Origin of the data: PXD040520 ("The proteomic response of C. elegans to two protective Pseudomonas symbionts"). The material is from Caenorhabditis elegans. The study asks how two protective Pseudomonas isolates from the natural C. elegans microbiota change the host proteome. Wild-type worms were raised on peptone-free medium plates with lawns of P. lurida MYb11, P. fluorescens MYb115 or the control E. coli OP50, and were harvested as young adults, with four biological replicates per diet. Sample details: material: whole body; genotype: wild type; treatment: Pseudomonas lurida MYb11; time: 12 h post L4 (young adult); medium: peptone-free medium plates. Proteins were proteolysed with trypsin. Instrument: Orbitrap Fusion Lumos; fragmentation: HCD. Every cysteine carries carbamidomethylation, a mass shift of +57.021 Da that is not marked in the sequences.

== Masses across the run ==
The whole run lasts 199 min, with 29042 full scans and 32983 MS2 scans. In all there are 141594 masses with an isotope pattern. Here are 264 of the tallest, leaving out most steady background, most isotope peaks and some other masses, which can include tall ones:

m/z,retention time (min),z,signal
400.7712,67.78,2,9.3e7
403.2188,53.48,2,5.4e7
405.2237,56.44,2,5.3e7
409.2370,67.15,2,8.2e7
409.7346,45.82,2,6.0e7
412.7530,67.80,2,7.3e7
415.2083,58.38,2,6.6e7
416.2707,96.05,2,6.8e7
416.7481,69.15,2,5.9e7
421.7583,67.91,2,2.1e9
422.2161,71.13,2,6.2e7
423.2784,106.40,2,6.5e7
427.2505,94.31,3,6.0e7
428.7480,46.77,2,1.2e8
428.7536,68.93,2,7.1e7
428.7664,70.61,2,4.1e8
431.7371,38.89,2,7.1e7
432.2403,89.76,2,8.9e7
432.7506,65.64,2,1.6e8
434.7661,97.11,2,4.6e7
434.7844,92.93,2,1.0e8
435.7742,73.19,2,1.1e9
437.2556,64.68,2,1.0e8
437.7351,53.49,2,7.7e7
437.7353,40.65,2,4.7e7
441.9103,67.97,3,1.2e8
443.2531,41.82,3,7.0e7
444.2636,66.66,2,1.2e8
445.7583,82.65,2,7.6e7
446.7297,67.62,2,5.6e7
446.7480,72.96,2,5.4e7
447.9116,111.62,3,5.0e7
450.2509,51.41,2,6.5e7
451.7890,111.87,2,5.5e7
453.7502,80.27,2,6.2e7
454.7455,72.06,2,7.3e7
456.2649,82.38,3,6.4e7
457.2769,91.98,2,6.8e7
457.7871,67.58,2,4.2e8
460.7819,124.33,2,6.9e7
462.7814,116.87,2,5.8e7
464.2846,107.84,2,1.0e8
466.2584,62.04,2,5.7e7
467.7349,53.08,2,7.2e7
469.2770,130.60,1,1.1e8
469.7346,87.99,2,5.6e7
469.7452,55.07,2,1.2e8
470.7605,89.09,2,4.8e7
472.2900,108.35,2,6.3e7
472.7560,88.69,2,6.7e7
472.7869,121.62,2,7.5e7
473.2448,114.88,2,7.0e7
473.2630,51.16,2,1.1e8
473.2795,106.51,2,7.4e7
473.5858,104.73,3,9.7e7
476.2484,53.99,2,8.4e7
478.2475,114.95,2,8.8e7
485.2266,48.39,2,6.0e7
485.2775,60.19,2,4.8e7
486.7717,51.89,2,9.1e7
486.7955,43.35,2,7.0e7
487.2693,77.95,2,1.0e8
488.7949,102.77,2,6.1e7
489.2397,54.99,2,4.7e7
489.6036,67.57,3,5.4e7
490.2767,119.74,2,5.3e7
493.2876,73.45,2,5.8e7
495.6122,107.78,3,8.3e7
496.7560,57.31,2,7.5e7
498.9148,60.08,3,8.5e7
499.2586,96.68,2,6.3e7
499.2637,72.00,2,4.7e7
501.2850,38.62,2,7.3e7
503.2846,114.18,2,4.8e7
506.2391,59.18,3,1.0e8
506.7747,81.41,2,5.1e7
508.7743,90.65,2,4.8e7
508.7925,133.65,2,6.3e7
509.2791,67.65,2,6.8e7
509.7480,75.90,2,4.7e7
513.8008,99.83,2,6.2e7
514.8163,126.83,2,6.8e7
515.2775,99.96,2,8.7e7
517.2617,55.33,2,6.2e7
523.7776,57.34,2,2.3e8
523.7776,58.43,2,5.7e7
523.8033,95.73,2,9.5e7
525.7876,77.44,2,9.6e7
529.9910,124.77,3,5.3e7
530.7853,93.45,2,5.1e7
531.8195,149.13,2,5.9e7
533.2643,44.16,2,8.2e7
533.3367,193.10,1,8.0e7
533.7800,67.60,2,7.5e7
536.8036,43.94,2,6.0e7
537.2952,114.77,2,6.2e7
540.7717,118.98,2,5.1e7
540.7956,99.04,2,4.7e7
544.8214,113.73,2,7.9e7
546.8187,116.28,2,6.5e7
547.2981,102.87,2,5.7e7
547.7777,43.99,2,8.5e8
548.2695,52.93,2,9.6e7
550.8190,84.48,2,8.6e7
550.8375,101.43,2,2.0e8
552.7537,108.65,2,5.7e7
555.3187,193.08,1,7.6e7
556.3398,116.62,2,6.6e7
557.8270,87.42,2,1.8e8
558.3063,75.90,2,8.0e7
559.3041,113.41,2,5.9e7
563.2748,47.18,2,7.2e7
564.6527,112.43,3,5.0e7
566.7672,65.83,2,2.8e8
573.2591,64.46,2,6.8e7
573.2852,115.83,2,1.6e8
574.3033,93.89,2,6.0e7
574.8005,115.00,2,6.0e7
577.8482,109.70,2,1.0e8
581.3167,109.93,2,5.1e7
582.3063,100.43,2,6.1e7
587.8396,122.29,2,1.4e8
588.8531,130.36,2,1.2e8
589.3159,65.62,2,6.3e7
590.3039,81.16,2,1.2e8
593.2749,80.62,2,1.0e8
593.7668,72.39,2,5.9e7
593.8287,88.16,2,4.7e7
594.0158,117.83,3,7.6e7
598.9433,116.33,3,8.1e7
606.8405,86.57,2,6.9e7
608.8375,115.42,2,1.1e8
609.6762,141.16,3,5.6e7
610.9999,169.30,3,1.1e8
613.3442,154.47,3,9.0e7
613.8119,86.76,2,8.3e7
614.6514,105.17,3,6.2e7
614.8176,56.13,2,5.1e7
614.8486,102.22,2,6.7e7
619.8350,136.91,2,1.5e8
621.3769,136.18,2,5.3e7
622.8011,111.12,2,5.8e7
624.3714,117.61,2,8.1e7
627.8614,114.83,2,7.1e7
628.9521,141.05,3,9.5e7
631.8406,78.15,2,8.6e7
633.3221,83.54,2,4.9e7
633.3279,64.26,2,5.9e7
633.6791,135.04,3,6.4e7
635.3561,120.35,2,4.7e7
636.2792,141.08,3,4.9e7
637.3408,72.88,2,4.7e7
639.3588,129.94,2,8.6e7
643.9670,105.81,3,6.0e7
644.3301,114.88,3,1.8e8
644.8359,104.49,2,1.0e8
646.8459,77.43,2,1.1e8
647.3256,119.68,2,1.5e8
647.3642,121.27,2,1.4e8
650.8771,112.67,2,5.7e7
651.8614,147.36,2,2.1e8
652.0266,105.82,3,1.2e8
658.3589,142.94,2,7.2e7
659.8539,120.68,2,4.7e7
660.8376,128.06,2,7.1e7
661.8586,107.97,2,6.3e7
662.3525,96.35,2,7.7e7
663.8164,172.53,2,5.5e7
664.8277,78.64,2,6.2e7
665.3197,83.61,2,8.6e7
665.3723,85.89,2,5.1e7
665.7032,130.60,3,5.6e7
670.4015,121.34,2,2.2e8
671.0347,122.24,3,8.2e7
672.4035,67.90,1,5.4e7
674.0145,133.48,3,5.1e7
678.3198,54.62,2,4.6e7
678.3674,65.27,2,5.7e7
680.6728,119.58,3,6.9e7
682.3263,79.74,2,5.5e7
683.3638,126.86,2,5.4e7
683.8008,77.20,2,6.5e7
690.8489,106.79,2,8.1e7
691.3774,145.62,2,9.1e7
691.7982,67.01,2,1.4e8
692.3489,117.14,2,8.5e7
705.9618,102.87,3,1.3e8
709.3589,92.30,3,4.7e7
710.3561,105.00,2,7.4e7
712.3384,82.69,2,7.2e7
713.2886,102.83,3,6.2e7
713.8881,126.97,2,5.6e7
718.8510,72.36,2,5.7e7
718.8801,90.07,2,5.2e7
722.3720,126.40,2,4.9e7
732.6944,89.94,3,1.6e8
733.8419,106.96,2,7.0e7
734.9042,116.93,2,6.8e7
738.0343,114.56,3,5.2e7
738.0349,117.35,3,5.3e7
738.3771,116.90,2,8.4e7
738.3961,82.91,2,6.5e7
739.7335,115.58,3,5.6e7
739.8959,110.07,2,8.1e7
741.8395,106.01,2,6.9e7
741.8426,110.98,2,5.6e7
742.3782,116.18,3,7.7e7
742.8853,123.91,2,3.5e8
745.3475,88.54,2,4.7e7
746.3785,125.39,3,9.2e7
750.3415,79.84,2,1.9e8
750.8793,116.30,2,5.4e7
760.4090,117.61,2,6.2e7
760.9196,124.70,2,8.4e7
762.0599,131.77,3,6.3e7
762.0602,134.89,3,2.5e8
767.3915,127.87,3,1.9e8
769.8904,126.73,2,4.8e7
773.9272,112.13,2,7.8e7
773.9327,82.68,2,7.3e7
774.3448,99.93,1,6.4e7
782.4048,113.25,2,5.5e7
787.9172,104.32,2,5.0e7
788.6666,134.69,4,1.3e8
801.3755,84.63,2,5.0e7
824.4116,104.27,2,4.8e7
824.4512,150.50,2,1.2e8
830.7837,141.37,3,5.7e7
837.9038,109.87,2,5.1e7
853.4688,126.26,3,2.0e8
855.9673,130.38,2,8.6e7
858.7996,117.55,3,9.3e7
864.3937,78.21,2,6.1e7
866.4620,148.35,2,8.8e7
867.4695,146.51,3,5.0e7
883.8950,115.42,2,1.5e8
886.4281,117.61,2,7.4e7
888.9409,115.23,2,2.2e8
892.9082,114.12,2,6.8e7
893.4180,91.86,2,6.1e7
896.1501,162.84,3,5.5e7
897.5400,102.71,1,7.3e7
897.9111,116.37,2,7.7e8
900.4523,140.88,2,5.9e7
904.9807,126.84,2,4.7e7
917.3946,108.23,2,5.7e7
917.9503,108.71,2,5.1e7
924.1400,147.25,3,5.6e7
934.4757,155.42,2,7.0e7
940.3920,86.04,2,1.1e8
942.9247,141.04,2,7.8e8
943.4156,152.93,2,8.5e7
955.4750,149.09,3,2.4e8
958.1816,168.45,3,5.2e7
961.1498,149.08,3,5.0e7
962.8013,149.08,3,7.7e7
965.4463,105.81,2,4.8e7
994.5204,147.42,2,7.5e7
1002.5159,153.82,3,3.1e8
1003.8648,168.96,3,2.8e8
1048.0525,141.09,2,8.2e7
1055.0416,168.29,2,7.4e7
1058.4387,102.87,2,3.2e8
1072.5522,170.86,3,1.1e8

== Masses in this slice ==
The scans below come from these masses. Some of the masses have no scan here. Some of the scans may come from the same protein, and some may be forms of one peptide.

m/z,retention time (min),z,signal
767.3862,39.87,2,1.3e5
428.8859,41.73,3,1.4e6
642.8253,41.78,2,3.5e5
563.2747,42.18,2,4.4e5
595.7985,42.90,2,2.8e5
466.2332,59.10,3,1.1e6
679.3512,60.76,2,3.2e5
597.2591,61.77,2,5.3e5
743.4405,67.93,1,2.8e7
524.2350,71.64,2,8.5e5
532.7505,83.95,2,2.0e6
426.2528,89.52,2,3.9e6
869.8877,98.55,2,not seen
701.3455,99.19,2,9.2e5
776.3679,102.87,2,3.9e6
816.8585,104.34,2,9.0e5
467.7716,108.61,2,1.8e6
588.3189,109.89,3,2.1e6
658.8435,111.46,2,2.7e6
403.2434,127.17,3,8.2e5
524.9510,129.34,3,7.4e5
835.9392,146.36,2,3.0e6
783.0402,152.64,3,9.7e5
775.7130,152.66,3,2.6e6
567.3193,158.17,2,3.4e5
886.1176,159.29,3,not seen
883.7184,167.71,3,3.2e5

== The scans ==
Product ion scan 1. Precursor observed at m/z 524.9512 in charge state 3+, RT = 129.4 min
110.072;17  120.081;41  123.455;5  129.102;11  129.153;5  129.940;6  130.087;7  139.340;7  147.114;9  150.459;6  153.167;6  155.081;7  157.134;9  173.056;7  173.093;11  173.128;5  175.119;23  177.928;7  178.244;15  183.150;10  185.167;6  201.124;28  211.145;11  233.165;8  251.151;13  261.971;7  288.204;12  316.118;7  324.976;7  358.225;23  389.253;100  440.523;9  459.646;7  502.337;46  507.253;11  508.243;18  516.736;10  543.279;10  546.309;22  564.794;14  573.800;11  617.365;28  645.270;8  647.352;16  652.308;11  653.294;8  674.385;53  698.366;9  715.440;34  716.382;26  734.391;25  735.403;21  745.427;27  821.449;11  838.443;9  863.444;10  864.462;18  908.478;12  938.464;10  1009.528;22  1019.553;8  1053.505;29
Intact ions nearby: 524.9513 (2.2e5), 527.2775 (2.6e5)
Leading candidate: EAIIHTSFGDITIR (99%)
Explained peaks:
y1	175.119
y2	288.204
y3	389.253
y4	502.337
y5	617.365
y6	674.385
y7	821.449
y8	908.478
y9	1009.528
y10++	573.800
y10-H2O++	564.794
b5-H2O	546.309
b6-H2O	647.352
b7-H2O	734.391
b9-H2O	938.464
b10-H2O	1053.505
a2	173.093
int. GD	173.056
int. IH	251.151
Imm-H	110.072
Imm-F	120.081

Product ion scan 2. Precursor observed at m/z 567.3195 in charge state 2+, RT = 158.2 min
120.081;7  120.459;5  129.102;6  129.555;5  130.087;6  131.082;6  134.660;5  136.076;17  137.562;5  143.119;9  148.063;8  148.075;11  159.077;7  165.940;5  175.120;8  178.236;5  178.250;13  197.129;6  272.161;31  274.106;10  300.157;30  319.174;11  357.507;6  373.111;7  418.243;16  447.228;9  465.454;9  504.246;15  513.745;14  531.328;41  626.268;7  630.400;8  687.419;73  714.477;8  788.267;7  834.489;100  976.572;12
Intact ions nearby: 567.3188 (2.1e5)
Leading candidate: [Acetyl]-SGIFGVIVSGR (99%)
Explained peaks:
y1	175.120
y3	319.174
y4	418.243
y5	531.328
y6	630.400
y7	687.419
y8	834.489
b3	300.157
b4	447.228
b5	504.246
a2	159.077
a3	272.161
Imm-F	120.081

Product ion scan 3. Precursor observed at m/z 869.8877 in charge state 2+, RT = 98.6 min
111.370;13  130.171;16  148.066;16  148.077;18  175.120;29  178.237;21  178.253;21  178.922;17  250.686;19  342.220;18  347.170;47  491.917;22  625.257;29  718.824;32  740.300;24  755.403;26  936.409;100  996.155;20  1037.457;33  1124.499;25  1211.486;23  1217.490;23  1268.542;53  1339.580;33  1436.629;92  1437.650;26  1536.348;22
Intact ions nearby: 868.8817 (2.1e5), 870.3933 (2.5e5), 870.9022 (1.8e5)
Leading candidate: none found

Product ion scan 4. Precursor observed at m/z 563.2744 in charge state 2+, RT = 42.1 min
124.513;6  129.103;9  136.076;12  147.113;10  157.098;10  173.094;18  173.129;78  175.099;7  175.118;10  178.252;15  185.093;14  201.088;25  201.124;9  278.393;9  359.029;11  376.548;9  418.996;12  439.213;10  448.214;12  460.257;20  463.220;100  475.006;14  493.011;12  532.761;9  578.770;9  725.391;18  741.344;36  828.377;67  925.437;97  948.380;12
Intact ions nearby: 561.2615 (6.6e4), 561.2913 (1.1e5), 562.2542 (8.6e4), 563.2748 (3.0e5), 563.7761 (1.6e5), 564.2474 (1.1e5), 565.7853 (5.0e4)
Leading candidate: SIPSSSQYEK (99%)
Explained peaks:
y1	147.113
y3	439.213
y6	741.344
y7	828.377
y8	925.437
y8++	463.220
b2	201.124
y1-H2O	129.103
a2	173.129
int. PS-CO	157.098
int. PS	185.093
Imm-Y	136.076

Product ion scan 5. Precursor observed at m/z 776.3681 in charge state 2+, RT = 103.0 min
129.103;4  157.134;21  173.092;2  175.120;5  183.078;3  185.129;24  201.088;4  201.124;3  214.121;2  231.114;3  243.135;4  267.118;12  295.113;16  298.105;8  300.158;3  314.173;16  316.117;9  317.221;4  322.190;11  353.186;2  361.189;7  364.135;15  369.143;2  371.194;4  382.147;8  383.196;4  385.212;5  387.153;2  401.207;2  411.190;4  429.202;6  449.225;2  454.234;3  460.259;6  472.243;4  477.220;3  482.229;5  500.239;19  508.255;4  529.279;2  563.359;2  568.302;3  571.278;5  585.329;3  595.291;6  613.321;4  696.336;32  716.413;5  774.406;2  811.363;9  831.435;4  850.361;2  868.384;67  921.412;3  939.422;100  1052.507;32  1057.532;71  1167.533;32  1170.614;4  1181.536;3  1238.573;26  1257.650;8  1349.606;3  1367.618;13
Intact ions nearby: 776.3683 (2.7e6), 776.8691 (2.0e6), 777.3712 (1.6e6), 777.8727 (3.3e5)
Leading candidate: ALEADIAGDTSGEFR (99%)
Explained peaks:
y1	175.120
y2	322.190
y4	508.255
y5	595.291
y6	696.336
y7	811.363
y8	868.384
y9	939.422
y10	1052.507
y11	1167.533
y12	1238.573
y13	1367.618
b2	185.129
b3	314.173
b4	385.212
b5	500.239
b6	613.321
y9-H2O	921.412
y13-H2O	1349.606
b5-H2O	482.229
a2	157.134
a5	472.243
a6	585.329
int. EA-CO	173.092
int. EA-H2O	183.078
int. EA	201.088
int. LE	243.135
int. EAD-H2O	298.105
int. ADI	300.158
int. EAD	316.117
int. ADIA	371.194
int. LEAD	429.202
Likely co-fragmented peptide: M[Oxidation]FSIPEDQQLTAR (2+), giving b2 295.113, b3 382.147, y6 716.413, y7 831.435, y9 1057.532, y10 1170.614, y11 1257.650

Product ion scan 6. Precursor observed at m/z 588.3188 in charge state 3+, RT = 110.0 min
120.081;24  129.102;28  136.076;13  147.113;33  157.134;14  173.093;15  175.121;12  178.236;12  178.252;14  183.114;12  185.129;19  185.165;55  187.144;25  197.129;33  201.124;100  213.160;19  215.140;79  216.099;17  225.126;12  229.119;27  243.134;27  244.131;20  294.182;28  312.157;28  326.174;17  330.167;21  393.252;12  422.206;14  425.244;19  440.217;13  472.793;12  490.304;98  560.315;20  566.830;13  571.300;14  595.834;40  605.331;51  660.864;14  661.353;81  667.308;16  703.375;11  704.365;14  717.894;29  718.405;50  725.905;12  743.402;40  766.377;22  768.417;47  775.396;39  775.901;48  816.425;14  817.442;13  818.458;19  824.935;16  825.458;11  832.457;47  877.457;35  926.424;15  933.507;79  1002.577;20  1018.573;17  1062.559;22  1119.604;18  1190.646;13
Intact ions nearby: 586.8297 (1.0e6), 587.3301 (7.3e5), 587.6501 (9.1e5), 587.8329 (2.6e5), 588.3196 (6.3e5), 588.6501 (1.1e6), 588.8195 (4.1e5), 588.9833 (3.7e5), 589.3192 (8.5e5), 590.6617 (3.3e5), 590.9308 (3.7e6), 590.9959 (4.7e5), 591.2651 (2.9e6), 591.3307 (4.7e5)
Leading candidate: no confident match

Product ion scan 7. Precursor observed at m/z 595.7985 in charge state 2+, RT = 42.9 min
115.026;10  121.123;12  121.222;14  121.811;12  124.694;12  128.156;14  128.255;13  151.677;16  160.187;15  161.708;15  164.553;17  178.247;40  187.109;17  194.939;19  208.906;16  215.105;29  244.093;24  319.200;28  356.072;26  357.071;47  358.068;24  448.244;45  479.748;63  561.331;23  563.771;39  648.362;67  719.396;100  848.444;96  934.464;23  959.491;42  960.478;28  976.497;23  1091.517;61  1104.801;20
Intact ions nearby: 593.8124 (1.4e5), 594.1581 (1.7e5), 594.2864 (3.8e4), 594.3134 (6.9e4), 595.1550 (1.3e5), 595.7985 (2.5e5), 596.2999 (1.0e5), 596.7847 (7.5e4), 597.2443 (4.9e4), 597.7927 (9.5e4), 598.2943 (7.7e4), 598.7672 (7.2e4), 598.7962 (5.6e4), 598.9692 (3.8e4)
Leading candidate: VDQEASIEATK (99%)
Explained peaks:
y3	319.200
y4	448.244
y5	561.331
y6	648.362
y7	719.396
y8	848.444
y9	976.497
y10	1091.517
b2	215.105
y9-H2O++	479.748
a2	187.109
int. DQ	244.093

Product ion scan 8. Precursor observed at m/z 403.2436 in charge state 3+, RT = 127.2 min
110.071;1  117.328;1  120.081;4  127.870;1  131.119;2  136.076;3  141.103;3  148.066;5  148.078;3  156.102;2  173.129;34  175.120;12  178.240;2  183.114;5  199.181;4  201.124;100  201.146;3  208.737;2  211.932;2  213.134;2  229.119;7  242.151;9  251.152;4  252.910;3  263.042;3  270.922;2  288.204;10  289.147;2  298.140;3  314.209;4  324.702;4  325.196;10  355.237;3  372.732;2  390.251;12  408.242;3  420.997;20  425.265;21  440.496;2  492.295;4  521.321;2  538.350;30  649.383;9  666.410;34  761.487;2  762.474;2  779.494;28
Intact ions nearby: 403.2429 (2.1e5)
Leading candidate: DLSLLQIHIR (99%)
Explained peaks:
y1	175.120
y2	288.204
y3	425.265
y3++	213.134
y4	538.350
y5	666.410
y6	779.494
y6++	390.251
b2	229.119
y3-NH3	408.242
y4-NH3	521.321
y5-NH3	649.383
y5-NH3++	325.196
y6-NH3	762.474
b3-H2O	298.140
a2	201.124
int. LQ	242.151
int. IH	251.152
int. LSL	314.209
int. LLQ	355.237
int. LQIH	492.295
Imm-H	110.071

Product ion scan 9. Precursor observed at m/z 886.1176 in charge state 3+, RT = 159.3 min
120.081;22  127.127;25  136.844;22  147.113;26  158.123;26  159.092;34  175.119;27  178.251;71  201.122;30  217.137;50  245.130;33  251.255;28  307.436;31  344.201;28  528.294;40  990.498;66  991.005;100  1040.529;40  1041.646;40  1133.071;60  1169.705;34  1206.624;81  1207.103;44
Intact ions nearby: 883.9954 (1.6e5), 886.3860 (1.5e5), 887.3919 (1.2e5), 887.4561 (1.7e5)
Leading candidate: unassigned

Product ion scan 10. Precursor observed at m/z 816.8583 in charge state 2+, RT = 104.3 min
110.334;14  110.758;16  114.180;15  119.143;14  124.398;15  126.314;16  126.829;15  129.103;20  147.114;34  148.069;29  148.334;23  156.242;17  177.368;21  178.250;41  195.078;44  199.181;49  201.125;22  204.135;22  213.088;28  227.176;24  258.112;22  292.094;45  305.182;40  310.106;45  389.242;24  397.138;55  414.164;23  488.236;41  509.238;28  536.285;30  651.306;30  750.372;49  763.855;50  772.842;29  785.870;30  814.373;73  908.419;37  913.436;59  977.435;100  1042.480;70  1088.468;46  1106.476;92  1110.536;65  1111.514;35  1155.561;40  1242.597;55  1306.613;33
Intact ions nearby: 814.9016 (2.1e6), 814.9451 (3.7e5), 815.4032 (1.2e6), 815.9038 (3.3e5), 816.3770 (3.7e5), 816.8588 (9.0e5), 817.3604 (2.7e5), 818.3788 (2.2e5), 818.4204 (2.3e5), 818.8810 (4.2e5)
Leading candidate: NPDSLEYYDM[Oxidation]LEK (99%)
Explained peaks:
y1	147.114
y3	389.242
y4	536.285
y5	651.306
y6	814.373
y7	977.435
y8	1106.476
b4	414.164
y1-H2O	129.103
y6-CH4SO	750.372
y7-CH4SO	913.436
y8-CH4SO	1042.480
y8-H2O	1088.468
y9-CH4SO	1155.561
y10-CH4SO	1242.597
b2-NH3	195.078
b3-NH3	310.106
b4-NH3	397.138
b5-H2O	509.238

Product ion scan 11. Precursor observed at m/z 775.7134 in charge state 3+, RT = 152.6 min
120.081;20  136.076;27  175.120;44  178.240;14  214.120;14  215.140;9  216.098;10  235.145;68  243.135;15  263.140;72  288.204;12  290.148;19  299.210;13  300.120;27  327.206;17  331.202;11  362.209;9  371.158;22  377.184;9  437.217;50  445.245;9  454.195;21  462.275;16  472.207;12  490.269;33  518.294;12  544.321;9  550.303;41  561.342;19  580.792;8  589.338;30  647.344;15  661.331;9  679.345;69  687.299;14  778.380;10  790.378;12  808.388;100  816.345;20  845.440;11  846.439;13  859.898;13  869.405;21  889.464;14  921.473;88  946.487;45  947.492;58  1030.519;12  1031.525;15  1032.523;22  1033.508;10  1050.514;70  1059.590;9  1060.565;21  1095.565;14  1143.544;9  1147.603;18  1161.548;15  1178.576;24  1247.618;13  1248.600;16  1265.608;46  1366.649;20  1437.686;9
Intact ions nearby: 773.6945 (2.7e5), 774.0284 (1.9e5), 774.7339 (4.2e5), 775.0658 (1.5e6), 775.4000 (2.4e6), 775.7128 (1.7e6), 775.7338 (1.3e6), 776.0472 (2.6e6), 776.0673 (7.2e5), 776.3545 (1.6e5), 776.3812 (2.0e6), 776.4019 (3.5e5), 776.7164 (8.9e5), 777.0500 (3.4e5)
Leading candidate: VYVGGLPSDATSQELEEIFDR (99%)
Explained peaks:
y1	175.120
y2	290.148
y3	437.217
y4	550.303
y5	679.345
y6	808.388
y7	921.473
y8	1050.514
y9	1178.576
y10	1265.608
y11	1366.649
y12	1437.686
b2	263.140
b3	362.209
b6	589.338
y5-H2O	661.331
y6-H2O	790.378
y9-NH3	1161.548
y9-H2O++	580.792
y15-H2O++	859.898
a2	235.145
a6	561.342
int. VGG	214.120
int. EL-CO	215.140
int. SQ	216.098
int. EL	243.135
int. PSD	300.120
int. VGGL	327.206
int. PSDA	371.158
int. YVGG	377.184
int. PSDAT	472.207
Imm-F	120.081
Imm-Y	136.076
Likely co-fragmented peptide: IPTVFSAEGQFSLGLEETELR (3+), giving y2 288.204, y4 518.294, y5 647.344, b8 845.440, y7 889.464, y8 946.487, b10 1030.519

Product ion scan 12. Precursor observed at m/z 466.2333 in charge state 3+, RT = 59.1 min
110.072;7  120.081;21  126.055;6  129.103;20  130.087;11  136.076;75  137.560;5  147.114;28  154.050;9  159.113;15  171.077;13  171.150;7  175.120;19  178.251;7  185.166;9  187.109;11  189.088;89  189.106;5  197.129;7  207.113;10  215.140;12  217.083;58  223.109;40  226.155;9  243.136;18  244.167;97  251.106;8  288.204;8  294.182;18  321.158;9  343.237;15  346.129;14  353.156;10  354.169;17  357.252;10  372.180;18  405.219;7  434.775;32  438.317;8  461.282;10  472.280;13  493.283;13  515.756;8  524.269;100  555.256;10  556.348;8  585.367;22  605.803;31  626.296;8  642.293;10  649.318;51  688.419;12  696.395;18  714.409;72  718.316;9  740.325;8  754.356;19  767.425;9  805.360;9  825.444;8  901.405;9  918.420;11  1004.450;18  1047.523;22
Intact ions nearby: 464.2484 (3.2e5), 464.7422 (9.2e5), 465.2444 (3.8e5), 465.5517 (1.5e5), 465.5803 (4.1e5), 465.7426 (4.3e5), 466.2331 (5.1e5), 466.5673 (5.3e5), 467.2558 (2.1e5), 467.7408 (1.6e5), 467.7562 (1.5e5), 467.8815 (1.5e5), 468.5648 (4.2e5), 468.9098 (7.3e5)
Leading candidate: VSYPGREDAQFK (99%)
Explained peaks:
y1	147.114
y2	294.182
y4	493.283
y9	1047.523
y9++	524.269
y10++	605.803
y11++	649.318
b2	187.109
y1-H2O	129.103
y1-NH3	130.087
y3-NH3	405.219
y9-NH3++	515.756
a2	159.113
int. PGRED	555.256
int. PGREDA	626.296
Imm-F	120.081
Imm-Y	136.076

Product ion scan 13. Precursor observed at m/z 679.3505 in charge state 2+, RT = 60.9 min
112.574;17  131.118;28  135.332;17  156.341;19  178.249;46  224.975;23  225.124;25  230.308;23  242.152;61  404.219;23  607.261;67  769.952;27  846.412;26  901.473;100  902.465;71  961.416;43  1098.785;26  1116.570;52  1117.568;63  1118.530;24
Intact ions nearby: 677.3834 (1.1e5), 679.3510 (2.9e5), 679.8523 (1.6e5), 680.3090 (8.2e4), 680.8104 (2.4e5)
Leading candidate: LQNTPDLTAEQK (90%)
Explained peaks:
y3	404.219
y8	901.473
y10	1116.570
b2	242.152
b2-NH3	225.124
y10 13C	1117.568

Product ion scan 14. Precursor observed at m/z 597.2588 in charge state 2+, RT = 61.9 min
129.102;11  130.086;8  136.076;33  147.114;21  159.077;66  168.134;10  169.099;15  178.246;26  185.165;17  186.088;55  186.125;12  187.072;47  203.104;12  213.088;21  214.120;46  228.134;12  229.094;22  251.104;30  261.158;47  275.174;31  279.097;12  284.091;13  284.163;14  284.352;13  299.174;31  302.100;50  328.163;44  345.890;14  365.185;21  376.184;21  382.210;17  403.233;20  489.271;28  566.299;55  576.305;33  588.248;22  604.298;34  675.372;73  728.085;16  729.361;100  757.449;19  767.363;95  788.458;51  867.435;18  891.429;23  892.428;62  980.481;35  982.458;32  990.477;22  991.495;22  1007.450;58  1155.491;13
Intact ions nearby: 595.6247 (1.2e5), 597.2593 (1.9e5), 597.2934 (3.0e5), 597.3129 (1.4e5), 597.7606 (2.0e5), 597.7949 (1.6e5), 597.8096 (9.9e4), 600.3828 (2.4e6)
Leading candidate: DADYYYQGAK (99%)
Explained peaks:
y1	147.114
y3	275.174
y4	403.233
y5	566.299
y6	729.361
y6++	365.185
y7	892.428
y8	1007.450
b2	187.072
b3	302.100
y1-H2O	129.102
y1-NH3	130.086
b3-H2O	284.091
a2	159.077
Imm-Y	136.076
Likely co-fragmented peptide: VNNVYDIDNK (2+), giving b2 214.120, y2 261.158, b3 328.163, y3 376.184, y4 489.271, y5 604.298, y6 767.363, y8 980.481

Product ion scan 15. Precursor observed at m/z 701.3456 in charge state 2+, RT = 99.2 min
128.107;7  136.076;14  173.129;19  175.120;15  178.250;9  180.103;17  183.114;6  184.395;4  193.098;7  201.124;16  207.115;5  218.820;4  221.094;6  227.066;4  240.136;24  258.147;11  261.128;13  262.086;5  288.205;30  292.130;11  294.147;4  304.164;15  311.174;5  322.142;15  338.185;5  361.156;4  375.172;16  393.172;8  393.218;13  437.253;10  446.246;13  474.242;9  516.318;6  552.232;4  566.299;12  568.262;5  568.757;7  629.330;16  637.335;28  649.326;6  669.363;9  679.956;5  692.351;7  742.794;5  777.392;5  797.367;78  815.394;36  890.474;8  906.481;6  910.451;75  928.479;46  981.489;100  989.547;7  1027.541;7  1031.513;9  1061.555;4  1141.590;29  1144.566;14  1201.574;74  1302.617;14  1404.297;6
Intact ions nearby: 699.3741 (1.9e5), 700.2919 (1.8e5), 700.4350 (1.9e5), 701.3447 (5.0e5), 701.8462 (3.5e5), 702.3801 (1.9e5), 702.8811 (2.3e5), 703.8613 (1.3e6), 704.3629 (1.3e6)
Leading candidate: VTGYALCAEVYR (99%)
Explained peaks:
y1	175.120
y2	338.185
y3	437.253
y4	566.299
y5	637.335
y6	797.367
y7	910.451
y8	981.489
y10	1201.574
y11	1302.617
b2	201.124
b3	258.147
b2-H2O	183.114
b3-H2O	240.136
b5-H2O	474.242
a2	173.129
parent-H2O++	692.351
int. GY-CO	193.098
int. GY	221.094
int. GYA	292.130
int. TGY	322.142
Imm-Y	136.076

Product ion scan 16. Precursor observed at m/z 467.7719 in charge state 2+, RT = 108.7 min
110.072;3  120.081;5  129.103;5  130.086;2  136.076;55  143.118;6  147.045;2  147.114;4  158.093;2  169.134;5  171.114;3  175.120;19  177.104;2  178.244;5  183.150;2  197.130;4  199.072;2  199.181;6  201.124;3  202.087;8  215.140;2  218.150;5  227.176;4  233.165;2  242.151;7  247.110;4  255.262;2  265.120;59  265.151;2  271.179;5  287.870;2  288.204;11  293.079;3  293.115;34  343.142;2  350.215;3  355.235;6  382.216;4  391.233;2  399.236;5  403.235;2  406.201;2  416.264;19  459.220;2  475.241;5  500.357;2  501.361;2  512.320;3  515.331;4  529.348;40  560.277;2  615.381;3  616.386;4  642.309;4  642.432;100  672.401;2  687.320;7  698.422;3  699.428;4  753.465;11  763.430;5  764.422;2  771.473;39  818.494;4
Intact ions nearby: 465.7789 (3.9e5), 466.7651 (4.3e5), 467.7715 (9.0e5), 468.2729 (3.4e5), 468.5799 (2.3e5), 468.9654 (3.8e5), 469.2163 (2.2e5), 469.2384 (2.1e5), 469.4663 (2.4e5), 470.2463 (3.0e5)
Leading candidate: YELLQLR (99%)
Explained peaks:
y1	175.120
y2	288.204
y3	416.264
y4	529.348
y5	642.432
y6	771.473
b2	293.115
b3	406.201
y1-NH3	158.093
y2-NH3	271.179
y3-NH3	399.236
y4-NH3	512.320
y6-H2O	753.465
a2	265.120
int. LL-CO	199.181
int. LL	227.176
int. LQ	242.151
int. LLQ	355.235
Imm-Y	136.076

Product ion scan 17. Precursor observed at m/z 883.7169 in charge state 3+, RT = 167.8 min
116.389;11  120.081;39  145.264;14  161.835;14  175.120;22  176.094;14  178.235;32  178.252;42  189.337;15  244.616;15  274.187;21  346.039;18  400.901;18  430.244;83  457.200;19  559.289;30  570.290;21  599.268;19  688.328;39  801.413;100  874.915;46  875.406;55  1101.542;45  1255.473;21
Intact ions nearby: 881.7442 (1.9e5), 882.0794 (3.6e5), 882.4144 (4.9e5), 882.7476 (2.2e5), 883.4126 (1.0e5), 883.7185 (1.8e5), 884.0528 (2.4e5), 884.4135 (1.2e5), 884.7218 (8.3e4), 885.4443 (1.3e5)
Leading candidate: TDGYDCGDAVAEFFSNVLEEPGTR (90%)
Explained peaks:
y1	175.120
y4	430.244
y5	559.289
y6	688.328
y7	801.413
y10	1101.542
Imm-F	120.081

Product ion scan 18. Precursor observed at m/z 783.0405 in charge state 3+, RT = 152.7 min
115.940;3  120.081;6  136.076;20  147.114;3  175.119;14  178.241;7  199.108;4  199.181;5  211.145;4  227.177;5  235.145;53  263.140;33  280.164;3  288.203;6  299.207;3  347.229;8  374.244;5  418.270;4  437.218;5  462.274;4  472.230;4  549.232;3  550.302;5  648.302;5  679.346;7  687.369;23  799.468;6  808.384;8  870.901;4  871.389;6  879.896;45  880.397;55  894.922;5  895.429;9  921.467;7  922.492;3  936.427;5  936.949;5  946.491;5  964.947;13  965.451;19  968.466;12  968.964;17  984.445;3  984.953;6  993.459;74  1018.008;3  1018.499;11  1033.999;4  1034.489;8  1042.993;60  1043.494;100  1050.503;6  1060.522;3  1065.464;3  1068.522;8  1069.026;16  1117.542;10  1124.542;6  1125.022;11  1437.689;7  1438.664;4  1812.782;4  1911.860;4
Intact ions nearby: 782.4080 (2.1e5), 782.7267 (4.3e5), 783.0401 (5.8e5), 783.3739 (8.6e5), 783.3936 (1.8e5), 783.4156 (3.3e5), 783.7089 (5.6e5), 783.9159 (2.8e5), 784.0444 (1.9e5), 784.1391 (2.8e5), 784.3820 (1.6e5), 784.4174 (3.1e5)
Relative to scan 11, the neutral mass is about 21.98 Da heavier. Recurring here: that scan's y1, y3, y4, y5, y6, y7, y8 and y12.
Leading candidate: VYVGGLPSDATSQELEEIFDR with a sodium ion in place of a proton (+21.982 Da) (unlocalised) (90%)
Explained peaks:
y1	175.119
y3	437.218
y4	550.302
y5	679.346
y6	808.384
y7	921.467
y8	1050.503
y12	1437.689
y15++	879.896
y17++	964.947
y18++	993.459
y19++	1042.993
b2	263.140
y15-NH3++	871.389
y17-NH3	1911.860
y18-H2O++	984.445
y18-NH3++	984.953
y19-NH3++	1034.489
a2	235.145
int. LP	211.145
Imm-F	120.081
Imm-Y	136.076
y15++ 13C	880.397
y17++ 13C	965.451
y19++ 13C	1043.494

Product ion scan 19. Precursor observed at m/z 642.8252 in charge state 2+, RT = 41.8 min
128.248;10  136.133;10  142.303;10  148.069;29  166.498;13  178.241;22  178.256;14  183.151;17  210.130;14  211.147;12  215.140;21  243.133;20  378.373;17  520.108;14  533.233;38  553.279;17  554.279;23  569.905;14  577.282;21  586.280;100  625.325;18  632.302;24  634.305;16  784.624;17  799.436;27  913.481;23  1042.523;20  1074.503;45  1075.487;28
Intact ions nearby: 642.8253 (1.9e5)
Leading candidate: LEENSTHIVDK (90%)
Explained peaks:
y7	799.436
y8	913.481
y9	1042.523
b2	243.133
y10-H2O++	577.282
a2	215.140

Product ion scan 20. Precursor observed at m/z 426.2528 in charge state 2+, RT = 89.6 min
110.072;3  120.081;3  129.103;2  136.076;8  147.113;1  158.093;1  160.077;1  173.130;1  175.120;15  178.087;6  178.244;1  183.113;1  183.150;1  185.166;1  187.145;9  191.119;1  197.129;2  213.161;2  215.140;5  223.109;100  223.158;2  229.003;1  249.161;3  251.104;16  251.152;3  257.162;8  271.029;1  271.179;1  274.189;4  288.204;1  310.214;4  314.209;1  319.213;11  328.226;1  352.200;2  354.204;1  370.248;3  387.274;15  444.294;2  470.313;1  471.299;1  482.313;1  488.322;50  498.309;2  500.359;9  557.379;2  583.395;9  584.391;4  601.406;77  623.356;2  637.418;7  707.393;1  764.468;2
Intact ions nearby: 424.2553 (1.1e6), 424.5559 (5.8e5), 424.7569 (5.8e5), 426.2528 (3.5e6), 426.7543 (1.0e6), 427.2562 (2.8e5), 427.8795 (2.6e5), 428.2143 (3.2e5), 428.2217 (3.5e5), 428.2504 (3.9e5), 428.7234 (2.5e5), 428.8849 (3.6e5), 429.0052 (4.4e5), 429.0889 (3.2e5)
Leading candidate: SYLTIVR (99%)
Explained peaks:
y1	175.120
y2	274.189
y3	387.274
y4	488.322
y5	601.406
y6	764.468
b2	251.104
y1-NH3	158.093
y2-NH3	257.162
y3-NH3	370.248
y4-H2O	470.313
y4-NH3	471.299
y5-H2O	583.395
a2	223.109
int. IV-CO	185.166
int. LT-CO	187.145
int. LT-H2O	197.129
int. IV	213.161
int. LT	215.140
int. LTI-H2O	310.214
int. TIV	314.209
int. LTI	328.226
Imm-Y	136.076

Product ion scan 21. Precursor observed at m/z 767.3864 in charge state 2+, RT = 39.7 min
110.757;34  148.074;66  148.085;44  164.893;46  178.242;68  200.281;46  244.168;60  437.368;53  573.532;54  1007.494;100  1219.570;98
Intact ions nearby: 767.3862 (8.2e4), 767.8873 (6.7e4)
Leading candidate: RVENPPENAPDAPK (60%)
Explained peaks:
y2	244.168
b9	1007.494
b11	1219.570

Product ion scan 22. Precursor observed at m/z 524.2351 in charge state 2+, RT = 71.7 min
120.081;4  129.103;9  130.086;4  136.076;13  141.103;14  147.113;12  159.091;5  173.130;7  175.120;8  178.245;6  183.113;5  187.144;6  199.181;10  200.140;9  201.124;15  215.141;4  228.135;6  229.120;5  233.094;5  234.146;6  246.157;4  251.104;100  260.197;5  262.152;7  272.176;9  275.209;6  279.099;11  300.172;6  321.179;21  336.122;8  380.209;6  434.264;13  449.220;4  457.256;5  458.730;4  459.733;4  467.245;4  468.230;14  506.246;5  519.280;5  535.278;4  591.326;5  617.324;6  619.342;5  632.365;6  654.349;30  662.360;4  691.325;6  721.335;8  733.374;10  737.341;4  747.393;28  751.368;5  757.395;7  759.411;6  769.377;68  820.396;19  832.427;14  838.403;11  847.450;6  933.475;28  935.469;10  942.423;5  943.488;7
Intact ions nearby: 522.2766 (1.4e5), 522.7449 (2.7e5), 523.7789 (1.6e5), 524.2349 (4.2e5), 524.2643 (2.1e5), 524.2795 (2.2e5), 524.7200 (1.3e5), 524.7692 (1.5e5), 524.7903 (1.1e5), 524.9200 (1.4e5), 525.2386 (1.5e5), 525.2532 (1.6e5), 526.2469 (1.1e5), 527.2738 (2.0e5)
Leading candidate: DYDGYLSSK (99%)
Explained peaks:
y1	147.113
y2	234.146
y3	321.179
y4	434.264
y6	654.349
y7	769.377
b2	279.099
y1-H2O	129.103
y1-NH3	130.086
y7-H2O	751.368
a2	251.104
int. LS-CO	173.130
int. LS-H2O	183.113
int. LS	201.124
int. YDG	336.122
Imm-Y	136.076
Likely co-fragmented peptide: IWDLEDKK (2+), giving y2 275.209, b2 300.172, y4 519.280, y5 632.365, y6 747.393, y7 933.475

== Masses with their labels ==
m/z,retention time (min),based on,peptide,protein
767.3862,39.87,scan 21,RVENPPENAPDAPK (uncertain),"cyn-15, if the peptide is right"
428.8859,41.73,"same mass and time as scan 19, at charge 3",LEENSTHIVDK,hpo-29
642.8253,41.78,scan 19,LEENSTHIVDK,hpo-29
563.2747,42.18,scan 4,SIPSSSQYEK,cyn-15
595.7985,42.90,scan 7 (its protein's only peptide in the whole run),VDQEASIEATK,nos-3 (rests on one peptide)
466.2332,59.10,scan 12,VSYPGREDAQFK,MOSC domain-containing protein (U4PC34)
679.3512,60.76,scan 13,LQNTPDLTAEQK,prx-3
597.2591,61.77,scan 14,DADYYYQGAK,hpo-29
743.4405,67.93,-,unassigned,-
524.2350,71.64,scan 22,DYDGYLSSK,hpo-29
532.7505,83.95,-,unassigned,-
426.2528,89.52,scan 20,SYLTIVR,nex-1
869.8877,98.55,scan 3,unassigned,-
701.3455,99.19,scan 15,VTGYALCAEVYR,hpo-29
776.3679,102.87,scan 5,ALEADIAGDTSGEFR,nex-1
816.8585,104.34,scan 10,NPDSLEYYDM[Oxidation]LEK,hpo-29
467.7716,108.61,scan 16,YELLQLR,hpo-29
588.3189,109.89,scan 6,unassigned,-
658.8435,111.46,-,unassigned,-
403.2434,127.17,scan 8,DLSLLQIHIR,hpo-29
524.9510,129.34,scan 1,EAIIHTSFGDITIR,cyn-15
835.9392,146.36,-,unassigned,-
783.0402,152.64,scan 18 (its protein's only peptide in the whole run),"VYVGGLPSDATSQELEEIFDR, carrying a sodium ion in place of a proton (+21.982 Da) at an undetermined site",rsp-6 (rests on one peptide)
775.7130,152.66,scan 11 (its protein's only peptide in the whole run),VYVGGLPSDATSQELEEIFDR,rsp-6 (rests on one peptide)
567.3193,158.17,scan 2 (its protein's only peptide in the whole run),[Acetyl]-SGIFGVIVSGR,Hikeshi-like domain-containing protein (K8ERU5) (rests on one peptide)
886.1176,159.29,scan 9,unassigned,-
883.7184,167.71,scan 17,TDGYDCGDAVAEFFSNVLEEPGTR,MOSC domain-containing protein (U4PC34)

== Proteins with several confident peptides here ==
- Scans 1 and 4: 2 peptides of peptidylprolyl isomerase (cyn-15, Q9U1Q3). These scans cover residues 40-49 and 475-488 of its 629 residues. Scan 21 may belong here too.
- Scans 5 and 20: 2 peptides of Annexin (nex-1, G5EEA8). These scans cover residues 133-147 and 234-240 of its 322 residues.
- Scans 8, 10, 14, 15, 16, 19 and 22: 7 peptides of N-alpha-acetyltransferase 16, NatA auxiliary subunit (hpo-29, Q8WTL6). These scans cover residues 126-151, 218-228, 259-271, 559-568 and 667-678 of its 852 residues.
- Scans 12 and 17: 2 peptides of MOSC domain-containing protein (CELE_F56A11.5, U4PC34). These scans cover residues 116-127 and 148-171 of its 342 residues.